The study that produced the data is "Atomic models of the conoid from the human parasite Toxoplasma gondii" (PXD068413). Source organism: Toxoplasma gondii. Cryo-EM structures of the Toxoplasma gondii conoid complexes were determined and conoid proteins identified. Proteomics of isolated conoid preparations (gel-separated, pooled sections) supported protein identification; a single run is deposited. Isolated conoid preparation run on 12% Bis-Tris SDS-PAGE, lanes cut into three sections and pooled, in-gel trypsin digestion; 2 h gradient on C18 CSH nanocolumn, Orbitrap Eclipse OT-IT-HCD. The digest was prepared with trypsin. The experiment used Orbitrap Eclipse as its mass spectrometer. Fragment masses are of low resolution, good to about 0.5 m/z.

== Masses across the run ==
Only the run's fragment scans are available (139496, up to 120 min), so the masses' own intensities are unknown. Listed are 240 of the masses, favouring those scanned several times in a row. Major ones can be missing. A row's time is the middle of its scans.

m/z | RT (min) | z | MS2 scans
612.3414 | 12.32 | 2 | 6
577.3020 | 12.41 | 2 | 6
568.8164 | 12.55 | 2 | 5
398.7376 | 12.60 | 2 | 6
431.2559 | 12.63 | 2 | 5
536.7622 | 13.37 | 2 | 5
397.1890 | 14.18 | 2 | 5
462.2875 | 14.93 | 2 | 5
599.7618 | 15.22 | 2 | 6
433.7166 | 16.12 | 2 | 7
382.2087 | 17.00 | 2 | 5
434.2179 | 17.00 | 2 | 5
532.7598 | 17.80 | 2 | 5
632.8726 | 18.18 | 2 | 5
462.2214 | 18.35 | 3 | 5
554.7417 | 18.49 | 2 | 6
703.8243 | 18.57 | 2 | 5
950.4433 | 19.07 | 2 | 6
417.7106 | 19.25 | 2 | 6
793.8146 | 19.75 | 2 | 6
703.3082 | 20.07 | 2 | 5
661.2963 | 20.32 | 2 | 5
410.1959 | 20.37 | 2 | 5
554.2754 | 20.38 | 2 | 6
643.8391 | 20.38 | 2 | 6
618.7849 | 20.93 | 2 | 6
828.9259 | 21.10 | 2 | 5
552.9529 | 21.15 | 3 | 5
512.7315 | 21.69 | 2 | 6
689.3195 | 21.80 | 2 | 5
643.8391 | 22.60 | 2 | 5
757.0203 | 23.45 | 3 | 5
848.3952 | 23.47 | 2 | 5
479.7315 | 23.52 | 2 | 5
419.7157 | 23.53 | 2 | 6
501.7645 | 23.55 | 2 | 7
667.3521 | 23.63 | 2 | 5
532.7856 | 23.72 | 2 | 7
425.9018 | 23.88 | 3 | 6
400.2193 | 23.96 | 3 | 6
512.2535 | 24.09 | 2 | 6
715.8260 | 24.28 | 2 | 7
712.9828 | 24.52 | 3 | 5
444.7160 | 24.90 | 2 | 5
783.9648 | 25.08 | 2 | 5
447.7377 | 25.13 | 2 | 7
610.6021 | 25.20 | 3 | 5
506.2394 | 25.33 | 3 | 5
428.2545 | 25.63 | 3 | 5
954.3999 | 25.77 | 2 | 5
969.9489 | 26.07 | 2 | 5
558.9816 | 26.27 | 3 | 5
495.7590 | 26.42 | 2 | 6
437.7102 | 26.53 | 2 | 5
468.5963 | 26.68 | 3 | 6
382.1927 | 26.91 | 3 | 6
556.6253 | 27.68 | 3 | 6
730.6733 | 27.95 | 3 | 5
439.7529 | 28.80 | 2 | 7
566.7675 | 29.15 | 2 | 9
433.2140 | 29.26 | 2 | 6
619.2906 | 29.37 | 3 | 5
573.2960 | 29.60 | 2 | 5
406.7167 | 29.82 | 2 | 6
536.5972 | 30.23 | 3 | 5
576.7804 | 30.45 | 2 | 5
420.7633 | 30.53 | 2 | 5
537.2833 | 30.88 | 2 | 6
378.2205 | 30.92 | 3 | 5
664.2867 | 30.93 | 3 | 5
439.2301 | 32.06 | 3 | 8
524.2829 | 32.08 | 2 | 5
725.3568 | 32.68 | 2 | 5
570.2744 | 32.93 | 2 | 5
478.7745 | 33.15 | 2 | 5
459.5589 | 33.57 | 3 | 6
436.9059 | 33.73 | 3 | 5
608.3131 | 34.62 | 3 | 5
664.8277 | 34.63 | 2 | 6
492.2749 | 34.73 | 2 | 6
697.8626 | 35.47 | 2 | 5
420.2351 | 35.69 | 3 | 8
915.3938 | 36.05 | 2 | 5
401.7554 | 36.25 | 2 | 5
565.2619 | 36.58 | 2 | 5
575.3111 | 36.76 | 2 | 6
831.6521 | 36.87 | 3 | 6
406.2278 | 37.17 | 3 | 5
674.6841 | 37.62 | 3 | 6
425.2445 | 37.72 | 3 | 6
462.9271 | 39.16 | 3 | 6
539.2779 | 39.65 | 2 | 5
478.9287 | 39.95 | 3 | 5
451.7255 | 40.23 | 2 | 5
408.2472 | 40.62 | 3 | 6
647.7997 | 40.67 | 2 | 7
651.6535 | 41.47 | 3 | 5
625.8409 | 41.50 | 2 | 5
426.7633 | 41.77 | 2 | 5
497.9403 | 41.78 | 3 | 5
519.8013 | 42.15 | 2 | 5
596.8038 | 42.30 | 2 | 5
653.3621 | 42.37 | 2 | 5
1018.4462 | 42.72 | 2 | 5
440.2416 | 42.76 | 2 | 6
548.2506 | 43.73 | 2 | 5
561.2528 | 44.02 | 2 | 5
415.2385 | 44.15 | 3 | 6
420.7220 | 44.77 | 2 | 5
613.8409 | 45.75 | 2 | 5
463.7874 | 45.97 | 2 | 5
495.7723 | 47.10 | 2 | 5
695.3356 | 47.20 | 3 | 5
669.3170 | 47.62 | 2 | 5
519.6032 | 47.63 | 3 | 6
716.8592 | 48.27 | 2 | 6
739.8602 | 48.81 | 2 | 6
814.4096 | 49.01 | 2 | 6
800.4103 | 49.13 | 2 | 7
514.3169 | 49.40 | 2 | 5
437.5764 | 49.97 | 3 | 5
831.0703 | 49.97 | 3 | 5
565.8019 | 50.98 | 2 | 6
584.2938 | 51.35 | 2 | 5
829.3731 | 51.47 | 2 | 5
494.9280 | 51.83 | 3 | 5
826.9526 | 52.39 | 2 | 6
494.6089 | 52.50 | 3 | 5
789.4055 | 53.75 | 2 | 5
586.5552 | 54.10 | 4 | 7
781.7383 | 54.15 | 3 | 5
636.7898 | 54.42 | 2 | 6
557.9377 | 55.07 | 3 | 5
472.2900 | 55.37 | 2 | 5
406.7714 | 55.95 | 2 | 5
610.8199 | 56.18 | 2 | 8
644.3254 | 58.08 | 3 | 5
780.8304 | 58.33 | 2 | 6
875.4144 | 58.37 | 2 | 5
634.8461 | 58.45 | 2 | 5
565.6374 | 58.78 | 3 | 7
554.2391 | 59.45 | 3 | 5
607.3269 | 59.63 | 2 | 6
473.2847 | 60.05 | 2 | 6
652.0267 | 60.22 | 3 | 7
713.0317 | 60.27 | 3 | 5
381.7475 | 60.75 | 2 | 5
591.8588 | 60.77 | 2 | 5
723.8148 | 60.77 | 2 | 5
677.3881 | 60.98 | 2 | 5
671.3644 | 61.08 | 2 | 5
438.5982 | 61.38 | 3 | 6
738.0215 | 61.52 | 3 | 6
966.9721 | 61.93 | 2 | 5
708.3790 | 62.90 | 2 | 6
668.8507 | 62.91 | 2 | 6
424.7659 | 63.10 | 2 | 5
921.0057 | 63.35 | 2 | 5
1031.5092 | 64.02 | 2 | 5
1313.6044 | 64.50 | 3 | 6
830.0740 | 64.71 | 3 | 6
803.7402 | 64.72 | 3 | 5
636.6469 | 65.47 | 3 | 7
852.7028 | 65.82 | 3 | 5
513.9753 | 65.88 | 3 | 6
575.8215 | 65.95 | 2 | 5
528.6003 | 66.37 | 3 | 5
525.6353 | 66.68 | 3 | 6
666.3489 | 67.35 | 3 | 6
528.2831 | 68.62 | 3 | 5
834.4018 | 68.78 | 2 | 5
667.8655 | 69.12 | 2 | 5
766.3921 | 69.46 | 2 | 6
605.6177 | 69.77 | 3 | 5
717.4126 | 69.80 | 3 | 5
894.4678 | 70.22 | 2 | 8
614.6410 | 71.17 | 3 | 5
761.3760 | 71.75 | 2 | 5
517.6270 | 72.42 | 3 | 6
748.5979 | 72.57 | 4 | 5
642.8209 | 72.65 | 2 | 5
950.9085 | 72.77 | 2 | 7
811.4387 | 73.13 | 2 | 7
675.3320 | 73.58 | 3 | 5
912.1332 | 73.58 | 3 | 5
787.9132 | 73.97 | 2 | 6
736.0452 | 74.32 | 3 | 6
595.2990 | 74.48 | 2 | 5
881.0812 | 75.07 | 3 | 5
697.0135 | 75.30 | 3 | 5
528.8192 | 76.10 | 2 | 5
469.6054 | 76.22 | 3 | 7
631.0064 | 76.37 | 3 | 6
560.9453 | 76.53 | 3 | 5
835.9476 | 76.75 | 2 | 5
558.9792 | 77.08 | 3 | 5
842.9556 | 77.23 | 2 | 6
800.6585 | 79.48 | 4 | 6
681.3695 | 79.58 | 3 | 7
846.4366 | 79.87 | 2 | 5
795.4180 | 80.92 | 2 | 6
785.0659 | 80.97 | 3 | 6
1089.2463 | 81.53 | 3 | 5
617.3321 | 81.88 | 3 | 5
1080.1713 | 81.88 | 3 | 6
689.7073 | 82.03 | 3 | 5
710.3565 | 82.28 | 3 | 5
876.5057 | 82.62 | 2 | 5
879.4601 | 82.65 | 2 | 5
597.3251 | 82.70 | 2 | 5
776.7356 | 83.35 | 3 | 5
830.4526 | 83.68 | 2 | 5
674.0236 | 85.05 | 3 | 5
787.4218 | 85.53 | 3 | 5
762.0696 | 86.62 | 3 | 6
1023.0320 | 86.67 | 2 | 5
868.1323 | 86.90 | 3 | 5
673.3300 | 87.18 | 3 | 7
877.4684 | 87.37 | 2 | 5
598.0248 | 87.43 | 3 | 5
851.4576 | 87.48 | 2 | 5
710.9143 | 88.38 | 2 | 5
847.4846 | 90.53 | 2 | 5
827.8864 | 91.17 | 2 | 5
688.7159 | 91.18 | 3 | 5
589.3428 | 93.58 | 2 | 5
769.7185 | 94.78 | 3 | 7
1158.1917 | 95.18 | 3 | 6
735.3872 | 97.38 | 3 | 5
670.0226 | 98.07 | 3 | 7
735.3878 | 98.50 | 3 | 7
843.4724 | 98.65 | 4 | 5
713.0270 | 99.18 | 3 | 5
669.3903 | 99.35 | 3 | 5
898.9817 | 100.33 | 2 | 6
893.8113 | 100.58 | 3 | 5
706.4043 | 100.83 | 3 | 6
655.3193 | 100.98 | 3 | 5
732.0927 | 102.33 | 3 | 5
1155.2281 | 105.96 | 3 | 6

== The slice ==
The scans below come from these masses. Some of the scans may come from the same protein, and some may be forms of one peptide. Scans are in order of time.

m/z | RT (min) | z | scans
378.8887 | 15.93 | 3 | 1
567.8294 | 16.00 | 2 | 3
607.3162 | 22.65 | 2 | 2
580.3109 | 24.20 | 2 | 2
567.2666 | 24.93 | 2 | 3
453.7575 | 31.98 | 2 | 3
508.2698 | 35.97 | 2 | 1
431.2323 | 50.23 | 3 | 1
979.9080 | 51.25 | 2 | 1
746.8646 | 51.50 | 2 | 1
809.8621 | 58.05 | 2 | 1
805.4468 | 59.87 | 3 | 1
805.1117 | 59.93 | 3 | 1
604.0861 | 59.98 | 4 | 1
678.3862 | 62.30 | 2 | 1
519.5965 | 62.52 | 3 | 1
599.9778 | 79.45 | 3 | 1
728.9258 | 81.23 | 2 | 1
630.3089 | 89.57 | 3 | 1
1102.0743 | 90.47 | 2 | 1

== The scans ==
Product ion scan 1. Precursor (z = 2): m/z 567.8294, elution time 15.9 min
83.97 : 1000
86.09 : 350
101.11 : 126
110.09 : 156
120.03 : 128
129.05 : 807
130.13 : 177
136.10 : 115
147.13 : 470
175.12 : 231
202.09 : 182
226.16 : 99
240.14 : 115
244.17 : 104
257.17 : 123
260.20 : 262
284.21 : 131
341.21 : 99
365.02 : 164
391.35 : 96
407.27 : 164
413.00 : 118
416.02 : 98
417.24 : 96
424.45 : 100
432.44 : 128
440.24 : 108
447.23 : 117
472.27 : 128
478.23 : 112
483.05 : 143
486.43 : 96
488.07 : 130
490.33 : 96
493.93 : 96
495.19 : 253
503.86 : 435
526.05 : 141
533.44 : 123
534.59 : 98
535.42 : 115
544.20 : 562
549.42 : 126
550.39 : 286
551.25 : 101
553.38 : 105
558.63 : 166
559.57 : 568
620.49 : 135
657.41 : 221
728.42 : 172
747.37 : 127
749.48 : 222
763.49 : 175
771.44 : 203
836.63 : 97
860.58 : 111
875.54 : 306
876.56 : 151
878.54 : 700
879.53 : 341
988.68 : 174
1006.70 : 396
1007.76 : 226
What each peak is: 147.13 y1 +K; 260.20 y2 +L; 407.27 y3 +F; 478.23 y4 +A; 549.42 y5 +A; 620.49 y6 +A; 749.48 y7 +E; 878.54 y8 +E; 1006.70 y9 +K; 503.86 y9++; 257.17 b2 +KK; 657.41 b6; 728.42 b7 +A; 875.54 b8 +F; 988.68 b9 +L; 240.14 b2-NH3; 101.11 a1; 86.09 immonium L/I; 120.03 immonium F; 876.56 b8 iso1; 879.53 y8 iso1; 1007.76 y9 iso1
Top candidate: KKEEAAAFLK, very strong
Protein: Glycerol-3-phosphate dehydrogenase (TGME49_263730, S8GML9)

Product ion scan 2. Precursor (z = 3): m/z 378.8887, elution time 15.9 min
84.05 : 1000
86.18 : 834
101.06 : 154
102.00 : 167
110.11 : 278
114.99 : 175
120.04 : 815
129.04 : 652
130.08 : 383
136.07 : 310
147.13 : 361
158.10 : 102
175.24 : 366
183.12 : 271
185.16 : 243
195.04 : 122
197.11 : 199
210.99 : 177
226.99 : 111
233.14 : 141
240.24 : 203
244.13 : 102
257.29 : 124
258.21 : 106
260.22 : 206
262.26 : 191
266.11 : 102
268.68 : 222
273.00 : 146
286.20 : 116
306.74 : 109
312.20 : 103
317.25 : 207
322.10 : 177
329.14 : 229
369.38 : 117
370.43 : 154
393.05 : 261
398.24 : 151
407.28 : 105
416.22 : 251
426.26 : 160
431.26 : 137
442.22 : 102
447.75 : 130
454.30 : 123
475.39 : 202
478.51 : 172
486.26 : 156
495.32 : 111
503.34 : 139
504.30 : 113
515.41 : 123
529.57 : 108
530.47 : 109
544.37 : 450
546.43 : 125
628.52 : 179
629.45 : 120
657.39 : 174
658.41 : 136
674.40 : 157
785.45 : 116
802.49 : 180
The same neutral mass as scan 1, at another charge and at about the same time. Shared peaks include scan 1's b2, b6, y1, y2 and y3.
What each peak is: 147.13 y1 +K; 260.22 y2 +L; 407.28 y3 +F; 257.29 b2 +KK; 515.41 b4 +EE; 657.39 b6 +AA; 329.14 b6++; 101.06 a1; 129.04 y1-H2O or b2++; 86.18 immonium L/I; 120.04 immonium F
Top candidate: KKEEAAAFLK, very strong
Protein: Glycerol-3-phosphate dehydrogenase (TGME49_263730, S8GML9)

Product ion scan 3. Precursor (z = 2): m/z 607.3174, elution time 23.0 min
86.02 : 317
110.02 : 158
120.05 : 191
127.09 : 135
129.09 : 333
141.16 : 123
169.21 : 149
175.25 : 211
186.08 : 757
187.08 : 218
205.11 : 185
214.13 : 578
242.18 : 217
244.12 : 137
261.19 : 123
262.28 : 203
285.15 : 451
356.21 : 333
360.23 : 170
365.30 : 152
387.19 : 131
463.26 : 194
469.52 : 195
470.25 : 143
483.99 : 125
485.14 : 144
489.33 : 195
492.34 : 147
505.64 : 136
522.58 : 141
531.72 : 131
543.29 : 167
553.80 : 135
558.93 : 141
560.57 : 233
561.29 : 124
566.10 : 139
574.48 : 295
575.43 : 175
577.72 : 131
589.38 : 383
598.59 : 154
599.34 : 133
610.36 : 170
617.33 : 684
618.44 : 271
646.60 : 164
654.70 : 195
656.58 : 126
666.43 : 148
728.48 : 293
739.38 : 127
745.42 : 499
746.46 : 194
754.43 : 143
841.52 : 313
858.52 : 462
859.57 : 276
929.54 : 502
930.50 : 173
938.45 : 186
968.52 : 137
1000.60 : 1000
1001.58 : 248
What each peak is: 175.25 y1 +R; 360.23 y4 +GAG; 489.33 y5 +E; 617.33 y7 +GA; 745.42 y8 +Q; 858.52 y9 +L; 929.54 y10 +A; 1000.60 y11 +A; 214.13 b2 +NV; 285.15 b3 +A; 356.21 b4 +A; 543.29 y6-NH3; 841.52 y9-NH3; 186.08 a2; 598.59 prec-H2O++; 86.02 immonium L/I; 618.44 y7 iso1; 746.46 y8 iso1; 859.57 y9 iso1; 930.50 y10 iso1; 1001.58 y11 iso1
Top candidate: NVAALQGAEGAGR, very strong
Protein: SWI2/SNF2 ISWI-like SANT (SANT, S8GK42)

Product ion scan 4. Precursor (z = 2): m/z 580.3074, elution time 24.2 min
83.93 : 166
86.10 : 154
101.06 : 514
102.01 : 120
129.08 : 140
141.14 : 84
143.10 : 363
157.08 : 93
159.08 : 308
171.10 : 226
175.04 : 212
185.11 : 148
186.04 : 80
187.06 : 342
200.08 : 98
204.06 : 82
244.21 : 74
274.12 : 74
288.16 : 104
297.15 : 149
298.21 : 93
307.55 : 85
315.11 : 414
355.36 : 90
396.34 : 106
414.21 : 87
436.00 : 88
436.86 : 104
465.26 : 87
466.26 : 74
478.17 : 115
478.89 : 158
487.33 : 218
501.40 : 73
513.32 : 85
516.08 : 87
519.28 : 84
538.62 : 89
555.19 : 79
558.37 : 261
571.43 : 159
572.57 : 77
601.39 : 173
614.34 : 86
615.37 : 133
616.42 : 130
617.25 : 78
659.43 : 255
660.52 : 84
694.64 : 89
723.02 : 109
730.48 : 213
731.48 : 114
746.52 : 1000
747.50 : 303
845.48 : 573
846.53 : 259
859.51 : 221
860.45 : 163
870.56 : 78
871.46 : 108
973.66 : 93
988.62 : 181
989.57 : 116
What each peak is: 175.04 y1 +R; 274.12 y2 +V; 487.33 y4 +NV; 558.37 y5 +A; 659.43 y6 +T; 746.52 y7 +S; 845.48 y8 +V; 973.66 y9 +Q; 187.06 b2 +DA; 315.11 b3 +Q; 414.21 b4 +V; 501.40 b5 +S; 157.08 y1-H2O; 297.15 b3-H2O; 159.08 a2; 571.43 prec-H2O++; 660.52 y6 iso1; 747.50 y7 iso1; 846.53 y8 iso1
Top candidate: DAQVSTANVVR, very strong
Protein: Glycerol-3-phosphate dehydrogenase (TGME49_263730, S8GML9)

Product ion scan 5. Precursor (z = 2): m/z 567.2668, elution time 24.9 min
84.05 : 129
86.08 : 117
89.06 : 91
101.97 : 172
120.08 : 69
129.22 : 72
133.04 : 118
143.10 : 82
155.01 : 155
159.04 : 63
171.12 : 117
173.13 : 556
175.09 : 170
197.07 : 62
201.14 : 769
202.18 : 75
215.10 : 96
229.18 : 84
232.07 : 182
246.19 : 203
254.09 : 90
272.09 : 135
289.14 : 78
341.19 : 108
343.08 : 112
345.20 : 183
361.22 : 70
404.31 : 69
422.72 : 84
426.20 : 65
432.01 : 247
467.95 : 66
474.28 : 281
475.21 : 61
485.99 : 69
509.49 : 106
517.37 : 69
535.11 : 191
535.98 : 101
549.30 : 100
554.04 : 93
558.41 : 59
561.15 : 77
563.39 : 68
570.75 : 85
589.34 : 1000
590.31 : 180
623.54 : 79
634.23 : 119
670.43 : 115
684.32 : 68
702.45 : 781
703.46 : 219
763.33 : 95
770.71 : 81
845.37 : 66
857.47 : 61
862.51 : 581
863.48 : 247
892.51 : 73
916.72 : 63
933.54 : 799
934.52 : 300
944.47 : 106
What each peak is: 175.09 y1 +R; 246.19 y2 +A; 345.20 y3 +V; 474.28 y4 +E; 589.34 y5 +D; 702.45 y6 +I; 862.51 y7 +C(+57.02); 933.54 y8 +A; 201.14 b2 +AE; 272.09 b3 +A; 229.18 y2-NH3; 684.32 y6-H2O; 845.37 y7-NH3; 254.09 b3-H2O; 173.13 a2; 404.31 a4; 517.37 a5; 432.01 b4 or y7++; 558.41 prec-H2O++; 86.08 immonium L/I; 475.21 y4 iso1; 590.31 y5 iso1; 703.46 y6 iso1; 863.48 y7 iso1; 934.52 y8 iso1
Top candidate: AEAC(+57.02)IDEVAR, very strong
Protein: Glycerol-3-phosphate dehydrogenase (TGME49_263730, S8GML9)

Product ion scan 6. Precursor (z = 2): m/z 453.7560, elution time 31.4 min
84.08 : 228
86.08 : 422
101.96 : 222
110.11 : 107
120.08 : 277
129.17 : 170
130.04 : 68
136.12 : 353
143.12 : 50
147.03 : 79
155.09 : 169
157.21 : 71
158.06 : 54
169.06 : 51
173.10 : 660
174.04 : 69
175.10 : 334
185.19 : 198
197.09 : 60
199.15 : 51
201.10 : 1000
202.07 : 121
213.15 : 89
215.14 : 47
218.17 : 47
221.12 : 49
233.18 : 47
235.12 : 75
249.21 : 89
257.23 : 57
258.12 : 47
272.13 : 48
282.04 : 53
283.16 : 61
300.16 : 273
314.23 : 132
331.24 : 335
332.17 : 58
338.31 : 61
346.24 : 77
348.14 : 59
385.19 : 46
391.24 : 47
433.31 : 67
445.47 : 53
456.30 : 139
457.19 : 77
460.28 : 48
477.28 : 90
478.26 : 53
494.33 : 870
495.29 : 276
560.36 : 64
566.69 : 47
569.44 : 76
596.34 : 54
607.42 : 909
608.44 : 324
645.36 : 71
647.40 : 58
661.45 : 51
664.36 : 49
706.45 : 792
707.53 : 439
What each peak is: 175.10 y1 +R; 331.24 y3 +GV; 494.33 y4 +Y; 607.42 y5 +L; 706.45 y6 +V; 201.10 b2 +AE; 300.16 b3 +V; 257.23 y2-NH3; 314.23 y3-NH3; 477.28 y4-NH3; 173.10 a2; 272.13 a3; 86.08 immonium L/I; 136.12 immonium Y; 495.29 y4 iso1; 608.44 y5 iso1; 707.53 y6 iso1
Top candidate: AEVLYGVR, very strong
Protein: Glycerol-3-phosphate dehydrogenase (TGME49_263730, S8GML9)

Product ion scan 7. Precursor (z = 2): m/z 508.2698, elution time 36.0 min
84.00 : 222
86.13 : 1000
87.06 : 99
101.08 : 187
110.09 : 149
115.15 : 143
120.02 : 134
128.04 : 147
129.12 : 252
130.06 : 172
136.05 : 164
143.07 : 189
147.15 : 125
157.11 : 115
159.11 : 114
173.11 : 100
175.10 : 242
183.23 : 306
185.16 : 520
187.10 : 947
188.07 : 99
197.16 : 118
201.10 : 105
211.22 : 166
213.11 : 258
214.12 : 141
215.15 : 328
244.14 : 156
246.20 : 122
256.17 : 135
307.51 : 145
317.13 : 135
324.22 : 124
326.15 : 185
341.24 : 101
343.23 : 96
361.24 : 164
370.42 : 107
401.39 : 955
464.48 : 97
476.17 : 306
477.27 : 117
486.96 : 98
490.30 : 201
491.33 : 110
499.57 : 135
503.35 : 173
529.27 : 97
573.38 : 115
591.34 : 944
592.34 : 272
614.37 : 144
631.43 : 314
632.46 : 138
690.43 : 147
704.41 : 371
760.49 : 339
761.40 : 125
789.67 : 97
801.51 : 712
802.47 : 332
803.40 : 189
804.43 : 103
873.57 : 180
What each peak is: 175.10 y1 +R; 246.20 y2 +A; 317.13 y3 +A; 503.35 y4 +W; 631.43 y5 +Q; 760.49 y6 +E; 873.57 y7 +L; 143.07 b2 +AA; 256.17 b3 +L; 614.37 y5-NH3; 115.15 a2; 499.57 prec-H2O++; 86.13 immonium L/I; 159.11 immonium W; 632.46 y5 iso1; 761.40 y6 iso1
Top candidate: AALEQWAAR, very strong
Protein: THH1/TOM1/TOM3 domain-containing protein (TGME49_222310, S8F851)

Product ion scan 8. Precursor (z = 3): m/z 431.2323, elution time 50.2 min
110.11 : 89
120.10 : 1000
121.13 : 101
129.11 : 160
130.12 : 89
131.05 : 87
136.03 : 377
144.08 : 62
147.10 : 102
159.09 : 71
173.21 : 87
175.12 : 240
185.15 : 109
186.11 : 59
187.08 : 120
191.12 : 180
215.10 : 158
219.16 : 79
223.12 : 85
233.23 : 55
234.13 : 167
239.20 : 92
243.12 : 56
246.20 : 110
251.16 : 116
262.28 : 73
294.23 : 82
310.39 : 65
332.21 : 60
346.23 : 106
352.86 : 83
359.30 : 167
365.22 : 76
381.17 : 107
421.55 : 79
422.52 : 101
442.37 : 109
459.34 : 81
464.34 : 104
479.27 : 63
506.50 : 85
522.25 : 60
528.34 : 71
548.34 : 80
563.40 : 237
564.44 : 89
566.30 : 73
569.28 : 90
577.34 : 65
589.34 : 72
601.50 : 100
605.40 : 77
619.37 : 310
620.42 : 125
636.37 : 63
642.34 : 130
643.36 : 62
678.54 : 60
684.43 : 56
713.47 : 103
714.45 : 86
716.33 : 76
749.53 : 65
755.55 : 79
What each peak is: 175.12 y1 +R; 246.20 y2 +A; 359.30 y3 +L; 563.40 y5 +GF; 251.16 b2 +HL; 479.27 b4 +VE; 566.30 b5 +S; 365.22 b6++ +Y; 233.23 b2-H2O; 332.21 b3-H2O; 548.34 b5-H2O; 223.12 a2; 110.11 immonium H; 120.10 immonium F; 136.03 immonium Y; 564.44 y5 iso1
Top candidate: HLVESYGFLAR, very strong
Protein: Glycerol-3-phosphate dehydrogenase (TGME49_263730, S8GML9)

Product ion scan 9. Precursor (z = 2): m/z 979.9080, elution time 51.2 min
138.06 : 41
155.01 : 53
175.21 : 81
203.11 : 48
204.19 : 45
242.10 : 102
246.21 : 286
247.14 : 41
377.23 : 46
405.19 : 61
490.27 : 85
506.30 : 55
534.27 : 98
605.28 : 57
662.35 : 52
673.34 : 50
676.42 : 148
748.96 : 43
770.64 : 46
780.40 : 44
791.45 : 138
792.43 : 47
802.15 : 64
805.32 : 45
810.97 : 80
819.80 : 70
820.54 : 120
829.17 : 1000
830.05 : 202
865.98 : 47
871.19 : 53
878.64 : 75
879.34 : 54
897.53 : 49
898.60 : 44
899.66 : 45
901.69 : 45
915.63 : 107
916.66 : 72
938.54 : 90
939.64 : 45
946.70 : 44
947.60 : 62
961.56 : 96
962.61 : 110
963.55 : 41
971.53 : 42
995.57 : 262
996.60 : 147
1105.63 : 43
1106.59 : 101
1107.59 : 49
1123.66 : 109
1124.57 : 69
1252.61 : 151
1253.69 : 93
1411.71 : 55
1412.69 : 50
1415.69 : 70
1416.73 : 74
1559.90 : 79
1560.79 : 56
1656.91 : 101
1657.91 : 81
What each peak is: 246.21 y2 +AR; 490.27 y4 +ED; 605.28 y5 +D; 676.42 y6 +A; 791.45 y7 +D; 938.54 y8 +F; 995.57 y9 +G; 1123.66 y10 +Q; 1252.61 y11 +E; 1415.69 y12 +Y; 780.40 y14++ +GS; 1656.91 y15 +P; 829.17 y15++; 878.64 y16++ +V; 203.11 b2 +SD; 963.55 b9; 1105.63 y10-H2O; 1106.59 y10-NH3; 175.21 y1 or a2; 792.43 y7 iso1; 939.64 y8 iso1; 996.60 y9 iso1; 1107.59 y10-NH3 iso1; 1124.57 y10 iso1; 1253.69 y11 iso1; 1416.73 y12 iso1; 1657.91 y15 iso1
Top candidate: SDVPGSYEQGFDADEDAR via the M+1 peak, very strong
Protein: THH1/TOM1/TOM3 domain-containing protein (TGME49_222310, S8F851)

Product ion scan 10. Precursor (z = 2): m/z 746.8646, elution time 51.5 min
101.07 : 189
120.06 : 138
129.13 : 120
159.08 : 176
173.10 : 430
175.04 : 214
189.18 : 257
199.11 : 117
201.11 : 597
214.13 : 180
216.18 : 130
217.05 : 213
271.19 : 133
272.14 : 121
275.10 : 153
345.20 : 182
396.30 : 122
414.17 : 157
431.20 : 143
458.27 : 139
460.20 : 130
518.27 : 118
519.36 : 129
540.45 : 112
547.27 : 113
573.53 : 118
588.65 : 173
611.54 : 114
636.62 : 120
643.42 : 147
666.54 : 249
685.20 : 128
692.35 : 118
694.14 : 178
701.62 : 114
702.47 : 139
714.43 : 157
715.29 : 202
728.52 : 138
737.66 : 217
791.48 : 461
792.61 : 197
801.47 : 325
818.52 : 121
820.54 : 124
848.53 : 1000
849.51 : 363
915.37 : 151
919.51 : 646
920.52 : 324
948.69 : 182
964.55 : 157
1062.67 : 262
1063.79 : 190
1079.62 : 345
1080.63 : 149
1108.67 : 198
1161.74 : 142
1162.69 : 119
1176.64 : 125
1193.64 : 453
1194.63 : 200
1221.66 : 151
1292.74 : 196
What each peak is: 175.04 y1 +R; 345.20 y3 +AV; 460.20 y4 +D; 547.27 y5 +S; 791.48 y7 +PF; 848.53 y8 +G; 919.51 y9 +A; 1079.62 y10 +C(+57.02); 540.45 y10++; 1193.64 y11 +N; 1292.74 y12 +V; 201.11 b2 +TV; 414.17 b4 +VN; 702.47 b7 +C(+57.02)AG; 1176.64 y11-NH3; 173.10 a2; 396.30 b4-H2O or y7++; 120.06 immonium F; 792.61 y7 iso1; 849.51 y8 iso1; 920.52 y9 iso1; 1080.63 y10 iso1; 1194.63 y11 iso1
Top candidate: TVVNC(+57.02)AGPFSDAVR, very strong
Protein: Glycerol-3-phosphate dehydrogenase (TGME49_263730, S8GML9)

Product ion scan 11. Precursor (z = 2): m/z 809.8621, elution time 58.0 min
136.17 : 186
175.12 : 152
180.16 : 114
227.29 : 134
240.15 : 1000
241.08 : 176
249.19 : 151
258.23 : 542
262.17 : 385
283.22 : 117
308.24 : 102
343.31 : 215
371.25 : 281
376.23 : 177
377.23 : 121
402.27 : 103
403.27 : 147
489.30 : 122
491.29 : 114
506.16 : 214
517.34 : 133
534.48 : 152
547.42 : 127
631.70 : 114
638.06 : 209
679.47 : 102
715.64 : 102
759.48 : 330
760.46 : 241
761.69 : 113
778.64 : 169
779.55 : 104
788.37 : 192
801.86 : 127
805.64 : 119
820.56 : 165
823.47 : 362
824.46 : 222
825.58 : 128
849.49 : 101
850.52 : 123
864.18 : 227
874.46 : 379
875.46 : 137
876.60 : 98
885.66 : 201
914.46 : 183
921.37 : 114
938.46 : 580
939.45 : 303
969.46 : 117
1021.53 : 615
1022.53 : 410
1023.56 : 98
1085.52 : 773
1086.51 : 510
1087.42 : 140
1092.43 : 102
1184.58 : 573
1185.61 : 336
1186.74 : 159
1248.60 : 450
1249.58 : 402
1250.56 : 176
What each peak is: 175.12 y1 +R; 262.17 y2 +S; 377.23 y3 +D; 491.29 y4 +N; 823.47 y7 +GQM(+15.99); 938.46 y8 +D; 1085.52 y9 +F; 1248.60 y10 +Y; 258.23 b3 +GSL; 371.25 b4 +L; 921.37 y8-NH3; 240.15 b3-H2O; 343.31 a4; 534.48 b5 or y9-H2O++; 136.17 immonium Y; 824.46 y7 iso1; 939.45 y8 iso1; 1086.51 y9 iso1; 1249.58 y10 iso1
Top candidate: GSLLYFDGQM(+15.99)NDSR, very strong
Protein: Glycerol-3-phosphate dehydrogenase (TGME49_263730, S8GML9)

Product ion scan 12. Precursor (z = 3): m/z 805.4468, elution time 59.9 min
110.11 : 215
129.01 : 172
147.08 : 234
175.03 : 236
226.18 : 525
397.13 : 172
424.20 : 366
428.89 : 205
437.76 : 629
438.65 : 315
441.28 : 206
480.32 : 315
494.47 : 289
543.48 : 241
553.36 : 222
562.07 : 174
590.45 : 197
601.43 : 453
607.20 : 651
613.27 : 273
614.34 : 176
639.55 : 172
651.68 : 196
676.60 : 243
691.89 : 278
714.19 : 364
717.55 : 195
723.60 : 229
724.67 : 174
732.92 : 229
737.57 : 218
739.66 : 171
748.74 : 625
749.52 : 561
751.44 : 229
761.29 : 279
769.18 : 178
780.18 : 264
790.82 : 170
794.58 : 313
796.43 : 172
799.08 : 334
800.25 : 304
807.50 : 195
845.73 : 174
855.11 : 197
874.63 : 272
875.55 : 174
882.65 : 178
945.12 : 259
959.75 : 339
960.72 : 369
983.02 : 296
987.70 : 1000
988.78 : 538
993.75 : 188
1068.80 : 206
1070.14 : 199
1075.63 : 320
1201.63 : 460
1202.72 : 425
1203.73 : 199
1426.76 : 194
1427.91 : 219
What each peak is: 147.08 y1 +K; 1201.63 y12; 601.43 y12++; 1426.76 y14 +PQ; 714.19 y14++; 882.65 y17++ +SHI; 748.74 y21+++; 424.20 b4; 737.57 b7 +LIS; 874.63 b8 +H; 987.70 b9 +I; 494.47 b9++; 607.20 b11++ +PQ; 799.08 prec-H2O+++; 110.11 immonium H; 875.55 b8 iso1; 988.78 b9 iso1; 1202.72 y12 iso1
Top candidate: GIRPLISHIPQPNEEAVTAAATK via the M+1 peak, moderate
Protein: Glycerol-3-phosphate dehydrogenase (TGME49_263730, S8GML9), if the peptide is right

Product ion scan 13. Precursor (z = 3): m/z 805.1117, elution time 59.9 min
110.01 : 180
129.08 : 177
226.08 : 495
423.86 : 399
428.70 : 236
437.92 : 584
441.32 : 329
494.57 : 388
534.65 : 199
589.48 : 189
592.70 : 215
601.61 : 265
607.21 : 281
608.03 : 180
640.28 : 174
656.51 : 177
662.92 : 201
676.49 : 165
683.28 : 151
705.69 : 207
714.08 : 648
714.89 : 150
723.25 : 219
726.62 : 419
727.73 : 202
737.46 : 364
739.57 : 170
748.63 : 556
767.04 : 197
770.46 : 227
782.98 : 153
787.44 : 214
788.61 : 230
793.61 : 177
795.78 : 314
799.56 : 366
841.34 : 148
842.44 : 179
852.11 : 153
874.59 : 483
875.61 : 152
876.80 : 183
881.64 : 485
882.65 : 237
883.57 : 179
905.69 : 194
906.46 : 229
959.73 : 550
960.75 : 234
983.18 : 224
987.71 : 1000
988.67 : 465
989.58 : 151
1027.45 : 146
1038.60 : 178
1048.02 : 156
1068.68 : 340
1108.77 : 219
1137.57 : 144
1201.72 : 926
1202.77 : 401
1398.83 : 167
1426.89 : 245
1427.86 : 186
What each peak is: 1201.72 y12; 601.61 y12++; 1426.89 y14 +PQ; 714.08 y14++; 770.46 y15++ +I; 748.63 y21+++; 737.46 b7; 874.59 b8 +H; 437.92 b8++; 987.71 b9 +I; 494.57 b9++; 607.21 b11++ +PQ; 841.34 b15++; 1048.02 b20++; 129.08 y1-H2O; 656.51 y13-H2O++; 799.56 prec-H2O+++; 110.01 immonium H; 875.61 b8 iso1; 988.67 b9 iso1; 1202.77 y12 iso1; 1427.86 y14 iso1
Top candidate: GIRPLISHIPQPNEEAVTAAATK, strong
Protein: Glycerol-3-phosphate dehydrogenase (TGME49_263730, S8GML9)

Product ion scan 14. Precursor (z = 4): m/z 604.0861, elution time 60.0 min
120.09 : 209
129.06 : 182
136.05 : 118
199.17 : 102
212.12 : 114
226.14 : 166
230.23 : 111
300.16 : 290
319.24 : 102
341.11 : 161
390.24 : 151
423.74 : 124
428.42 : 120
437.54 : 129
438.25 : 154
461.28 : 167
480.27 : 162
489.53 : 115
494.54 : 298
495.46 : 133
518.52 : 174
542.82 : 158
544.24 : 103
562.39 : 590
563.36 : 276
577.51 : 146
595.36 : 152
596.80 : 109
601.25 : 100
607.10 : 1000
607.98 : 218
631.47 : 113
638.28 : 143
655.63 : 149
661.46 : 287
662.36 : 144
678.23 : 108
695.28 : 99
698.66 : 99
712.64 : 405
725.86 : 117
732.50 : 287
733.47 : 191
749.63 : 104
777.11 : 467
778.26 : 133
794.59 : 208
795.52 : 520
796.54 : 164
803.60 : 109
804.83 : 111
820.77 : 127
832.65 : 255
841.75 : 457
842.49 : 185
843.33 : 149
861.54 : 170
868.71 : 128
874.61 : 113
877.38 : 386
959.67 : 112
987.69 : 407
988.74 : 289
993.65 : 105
The same neutral mass as scan 13, at another charge and at about the same time. The peaks in common include that scan's b8, b9, b9++, b11++ and b15++.
What each peak is: 319.24 y3 +ATK; 390.24 y4 +A; 461.28 y5 +A; 562.39 y6 +T; 661.46 y7 +V; 732.50 y8 +A; 861.54 y9 +E; 874.61 b8; 987.69 b9 +I; 494.54 b9++; 607.10 b11++ +PQ; 655.63 b12++ +P; 712.64 b13++ +N; 777.11 b14++ +E; 841.75 b15++ +E; 877.38 b16++ +A; 230.23 y2-H2O; 832.65 b15-H2O++; 959.67 a9; 563.36 y6 iso1; 662.36 y7 iso1; 988.74 b9 iso1
Top candidate: GIRPLISHIPQPNEEAVTAAATK, very strong
Protein: Glycerol-3-phosphate dehydrogenase (TGME49_263730, S8GML9)

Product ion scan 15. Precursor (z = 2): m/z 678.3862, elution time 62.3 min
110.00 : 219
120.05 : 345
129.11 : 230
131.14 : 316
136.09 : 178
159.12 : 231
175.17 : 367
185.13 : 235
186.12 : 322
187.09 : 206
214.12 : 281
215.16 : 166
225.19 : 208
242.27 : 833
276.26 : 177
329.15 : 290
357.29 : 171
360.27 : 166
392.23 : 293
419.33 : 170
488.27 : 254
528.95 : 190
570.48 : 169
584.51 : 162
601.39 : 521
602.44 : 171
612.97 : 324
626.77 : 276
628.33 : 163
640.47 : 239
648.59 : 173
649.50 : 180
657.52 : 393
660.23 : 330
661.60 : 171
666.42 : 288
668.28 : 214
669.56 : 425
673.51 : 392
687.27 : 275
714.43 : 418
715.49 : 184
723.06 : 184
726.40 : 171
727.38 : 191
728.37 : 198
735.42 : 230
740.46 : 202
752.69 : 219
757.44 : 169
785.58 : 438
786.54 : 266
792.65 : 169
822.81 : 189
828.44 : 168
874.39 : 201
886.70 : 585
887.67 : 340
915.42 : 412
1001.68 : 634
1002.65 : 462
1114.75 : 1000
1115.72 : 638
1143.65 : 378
What each peak is: 175.17 y1 +R; 360.27 y3 +QG; 488.27 y4 +Q; 601.39 y5 +I; 714.43 y6 +I; 785.58 y7 +A; 886.70 y8 +T; 1001.68 y9 +D; 1114.75 y10 +L; 242.27 b2 +LQ; 584.51 y5-NH3; 225.19 b2-NH3; 669.56 prec-H2O++; 602.44 y5 iso1; 715.49 y6 iso1; 786.54 y7 iso1; 887.67 y8 iso1; 1002.65 y9 iso1; 1115.72 y10 iso1
Top candidate: LQLDTAIIQQGR, very strong
Protein: SWI2/SNF2 ISWI-like SANT (SANT, S8GK42)

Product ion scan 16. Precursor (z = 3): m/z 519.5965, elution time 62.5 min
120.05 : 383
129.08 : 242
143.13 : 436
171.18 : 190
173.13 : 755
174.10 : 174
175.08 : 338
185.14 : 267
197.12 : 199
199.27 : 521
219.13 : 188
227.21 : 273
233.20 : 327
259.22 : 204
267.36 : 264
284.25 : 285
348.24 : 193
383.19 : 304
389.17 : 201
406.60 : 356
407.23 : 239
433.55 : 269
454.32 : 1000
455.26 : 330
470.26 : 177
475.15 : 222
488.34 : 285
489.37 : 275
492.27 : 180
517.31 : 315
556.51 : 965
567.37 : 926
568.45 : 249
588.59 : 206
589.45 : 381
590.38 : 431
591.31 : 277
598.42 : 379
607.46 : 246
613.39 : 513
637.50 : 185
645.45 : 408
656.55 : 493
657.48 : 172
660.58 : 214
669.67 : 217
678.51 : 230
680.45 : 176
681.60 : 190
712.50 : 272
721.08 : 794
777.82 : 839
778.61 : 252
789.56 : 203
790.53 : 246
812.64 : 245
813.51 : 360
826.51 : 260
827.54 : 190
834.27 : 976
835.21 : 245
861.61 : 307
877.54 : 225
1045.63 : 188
What each peak is: 175.08 y1 +R; 383.19 y3 +AH; 454.32 y4 +A; 567.37 y5 +L; 680.45 y6 +L; 219.13 b2 +M(+15.99)A; 348.24 b3 +E; 877.54 b8; 120.05 a1; 455.26 y4 iso1; 568.45 y5 iso1
Top candidate: M(+15.99)AEETLDALLAAHR, very strong
Protein: Glycerol-3-phosphate dehydrogenase (TGME49_263730, S8GML9)

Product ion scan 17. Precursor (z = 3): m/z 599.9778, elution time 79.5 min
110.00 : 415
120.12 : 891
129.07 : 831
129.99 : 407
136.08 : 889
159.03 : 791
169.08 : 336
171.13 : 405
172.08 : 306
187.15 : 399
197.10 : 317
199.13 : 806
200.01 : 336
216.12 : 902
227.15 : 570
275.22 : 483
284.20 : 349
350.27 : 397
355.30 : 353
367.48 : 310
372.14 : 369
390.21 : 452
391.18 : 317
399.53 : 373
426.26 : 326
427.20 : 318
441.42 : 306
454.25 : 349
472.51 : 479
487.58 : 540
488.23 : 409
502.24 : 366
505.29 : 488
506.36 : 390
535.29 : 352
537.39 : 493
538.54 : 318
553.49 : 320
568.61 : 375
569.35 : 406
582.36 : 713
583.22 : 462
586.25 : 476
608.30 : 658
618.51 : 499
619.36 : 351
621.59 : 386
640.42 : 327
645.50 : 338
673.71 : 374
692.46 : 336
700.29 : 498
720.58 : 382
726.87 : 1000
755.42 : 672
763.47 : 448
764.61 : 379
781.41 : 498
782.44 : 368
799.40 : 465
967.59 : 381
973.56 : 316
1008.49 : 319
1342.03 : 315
What each peak is: no ion series assigned
Top candidate: unknown

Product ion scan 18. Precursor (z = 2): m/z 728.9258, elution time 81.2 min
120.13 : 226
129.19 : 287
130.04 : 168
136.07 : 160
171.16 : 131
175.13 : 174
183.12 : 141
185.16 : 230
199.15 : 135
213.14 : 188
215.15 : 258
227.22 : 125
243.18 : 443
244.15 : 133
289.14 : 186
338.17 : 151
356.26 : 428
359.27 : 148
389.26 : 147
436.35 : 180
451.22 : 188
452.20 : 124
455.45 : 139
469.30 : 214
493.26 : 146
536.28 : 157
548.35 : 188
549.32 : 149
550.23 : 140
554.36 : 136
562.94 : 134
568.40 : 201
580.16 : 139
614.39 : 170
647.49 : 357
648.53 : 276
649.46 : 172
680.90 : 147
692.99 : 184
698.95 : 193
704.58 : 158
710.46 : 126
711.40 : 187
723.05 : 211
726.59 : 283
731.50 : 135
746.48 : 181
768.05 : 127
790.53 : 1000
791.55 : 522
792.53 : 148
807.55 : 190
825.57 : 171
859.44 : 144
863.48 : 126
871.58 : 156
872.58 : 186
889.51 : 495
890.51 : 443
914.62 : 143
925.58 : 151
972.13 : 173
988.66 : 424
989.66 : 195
What each peak is: 493.26 y4; 580.16 y5 +S; 790.53 y7 +PL; 889.51 y8 +V; 988.66 y9 +V; 243.18 b2 +EL; 356.26 b3 +L; 469.30 b4 +L; 568.40 b5 +V; 746.48 b7-H2O; 215.15 a2; 338.17 b3-H2O or y6-H2O++; 791.55 y7 iso1; 989.66 y9 iso1
Top candidate: ELLLVVPLSAM(+15.99)QK, very strong
Protein: SWI2/SNF2 ISWI-like SANT (SANT, S8GK42)

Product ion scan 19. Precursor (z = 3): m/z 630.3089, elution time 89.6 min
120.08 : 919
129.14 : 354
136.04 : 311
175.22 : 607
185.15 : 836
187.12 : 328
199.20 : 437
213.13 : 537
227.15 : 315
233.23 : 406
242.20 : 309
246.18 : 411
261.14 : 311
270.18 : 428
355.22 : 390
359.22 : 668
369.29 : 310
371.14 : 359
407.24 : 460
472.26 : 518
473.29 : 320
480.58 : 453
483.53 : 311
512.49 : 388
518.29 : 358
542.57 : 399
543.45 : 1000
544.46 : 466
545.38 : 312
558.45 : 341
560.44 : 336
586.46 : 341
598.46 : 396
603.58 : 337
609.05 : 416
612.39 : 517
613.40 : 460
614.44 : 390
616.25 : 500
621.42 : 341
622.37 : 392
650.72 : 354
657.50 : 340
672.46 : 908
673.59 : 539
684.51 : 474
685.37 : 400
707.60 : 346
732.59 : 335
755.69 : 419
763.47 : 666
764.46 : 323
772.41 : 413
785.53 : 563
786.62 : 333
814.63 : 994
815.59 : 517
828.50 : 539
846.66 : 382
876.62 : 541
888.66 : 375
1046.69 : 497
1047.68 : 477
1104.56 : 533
What each peak is: 175.22 y1 +R; 246.18 y2 +A; 359.22 y3 +L; 472.26 y4 +I; 543.45 y5 +A; 672.46 y6 +E; 785.53 y7 +L; 616.25 b7; 1104.56 b11; 544.46 y5 iso1; 786.62 y7 iso1
Top candidate: SGAGEDVTEEELEAILAR, very strong
Protein: SWI2/SNF2 ISWI-like SANT (SANT, S8GK42)

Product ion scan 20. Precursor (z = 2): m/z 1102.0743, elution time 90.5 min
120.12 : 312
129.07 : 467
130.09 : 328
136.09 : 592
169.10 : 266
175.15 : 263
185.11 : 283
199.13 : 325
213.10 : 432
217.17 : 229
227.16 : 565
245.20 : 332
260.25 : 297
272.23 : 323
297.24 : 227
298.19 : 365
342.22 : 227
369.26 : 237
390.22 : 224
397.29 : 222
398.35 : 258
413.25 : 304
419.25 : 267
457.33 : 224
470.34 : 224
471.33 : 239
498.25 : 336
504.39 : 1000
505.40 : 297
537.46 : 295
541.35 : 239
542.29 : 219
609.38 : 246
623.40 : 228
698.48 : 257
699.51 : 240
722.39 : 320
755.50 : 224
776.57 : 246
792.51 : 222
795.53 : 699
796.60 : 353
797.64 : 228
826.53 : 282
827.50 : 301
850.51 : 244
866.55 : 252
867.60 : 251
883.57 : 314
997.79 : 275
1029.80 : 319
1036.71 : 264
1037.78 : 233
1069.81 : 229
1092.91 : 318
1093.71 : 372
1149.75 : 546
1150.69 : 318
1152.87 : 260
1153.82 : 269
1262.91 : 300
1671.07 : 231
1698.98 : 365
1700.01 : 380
What each peak is: 260.25 y2 +LK; 504.39 y4 +PF; 722.39 y6 +AF; 498.25 b4; 698.48 b6 +LS; 826.53 b7 +Q; 1036.71 b9 +PL; 1149.75 b10 +I; 776.57 b14++; 1698.98 b15 +F; 129.07 y1-H2O; 390.22 y3-NH3; 470.34 a4; 1092.91 prec-H2O++; 120.12 immonium F; 505.40 y4 iso1; 1150.69 b10 iso1; 1700.01 b15 iso1
Top candidate: ERPDLSQPLISDEAFPFLK via the M+1 peak, strong
Protein: Glycerol-3-phosphate dehydrogenase (TGME49_263730, S8GML9)

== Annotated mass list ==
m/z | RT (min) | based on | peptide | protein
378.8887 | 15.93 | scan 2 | KKEEAAAFLK | Glycerol-3-phosphate dehydrogenase (S8GML9)
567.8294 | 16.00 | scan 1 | KKEEAAAFLK | Glycerol-3-phosphate dehydrogenase (S8GML9)
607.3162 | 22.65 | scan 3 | NVAALQGAEGAGR | SANT
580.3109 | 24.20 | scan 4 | DAQVSTANVVR | Glycerol-3-phosphate dehydrogenase (S8GML9)
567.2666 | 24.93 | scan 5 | AEAC(+57.02)IDEVAR | Glycerol-3-phosphate dehydrogenase (S8GML9)
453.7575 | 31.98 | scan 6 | AEVLYGVR | Glycerol-3-phosphate dehydrogenase (S8GML9)
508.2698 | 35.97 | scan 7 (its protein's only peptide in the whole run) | AALEQWAAR | THH1/TOM1/TOM3 domain-containing protein (S8F851) (rests on one peptide)
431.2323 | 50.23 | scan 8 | HLVESYGFLAR | Glycerol-3-phosphate dehydrogenase (S8GML9)
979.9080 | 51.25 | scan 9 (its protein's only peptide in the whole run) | SDVPGSYEQGFDADEDAR via the M+1 peak | THH1/TOM1/TOM3 domain-containing protein (S8F851) (rests on one peptide)
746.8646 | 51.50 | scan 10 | TVVNC(+57.02)AGPFSDAVR | Glycerol-3-phosphate dehydrogenase (S8GML9)
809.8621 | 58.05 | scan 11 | GSLLYFDGQM(+15.99)NDSR | Glycerol-3-phosphate dehydrogenase (S8GML9)
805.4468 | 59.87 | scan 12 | GIRPLISHIPQPNEEAVTAAATK via the M+1 peak (uncertain) | Glycerol-3-phosphate dehydrogenase (S8GML9), if the peptide is right
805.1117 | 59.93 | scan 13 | GIRPLISHIPQPNEEAVTAAATK | Glycerol-3-phosphate dehydrogenase (S8GML9)
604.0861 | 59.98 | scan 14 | GIRPLISHIPQPNEEAVTAAATK | Glycerol-3-phosphate dehydrogenase (S8GML9)
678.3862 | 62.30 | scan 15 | LQLDTAIIQQGR | SANT
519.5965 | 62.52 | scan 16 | M(+15.99)AEETLDALLAAHR | Glycerol-3-phosphate dehydrogenase (S8GML9)
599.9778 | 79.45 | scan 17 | unknown | -
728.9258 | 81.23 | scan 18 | ELLLVVPLSAM(+15.99)QK | SANT
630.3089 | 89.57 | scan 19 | SGAGEDVTEEELEAILAR | SANT
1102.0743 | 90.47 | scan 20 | ERPDLSQPLISDEAFPFLK via the M+1 peak | Glycerol-3-phosphate dehydrogenase (S8GML9)

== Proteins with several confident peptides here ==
- Scans 1, 2, 4, 5, 6, 8, 10, 11, 13, 14, 16 and 20: 10 peptides of Glycerol-3-phosphate dehydrogenase (TGME49_263730, S8GML9). These scans cover residues 221-234, 294-307, 410-443, 469-482, 538-548, 556-582, 607-616 and 632-641 of its 653 residues. Scan 12 may belong here too.
- Scans 3, 15, 18 and 19: 4 peptides of SWI2/SNF2 ISWI-like SANT (SANT, S8GK42). These scans cover residues 562-574, 584-596, 778-789 and 819-836 of its 1249 residues.
- Scans 7 and 9: 2 peptides of THH1/TOM1/TOM3 domain-containing protein (TGME49_222310, S8F851). These scans cover residues 70-87 and 108-116 of its 536 residues.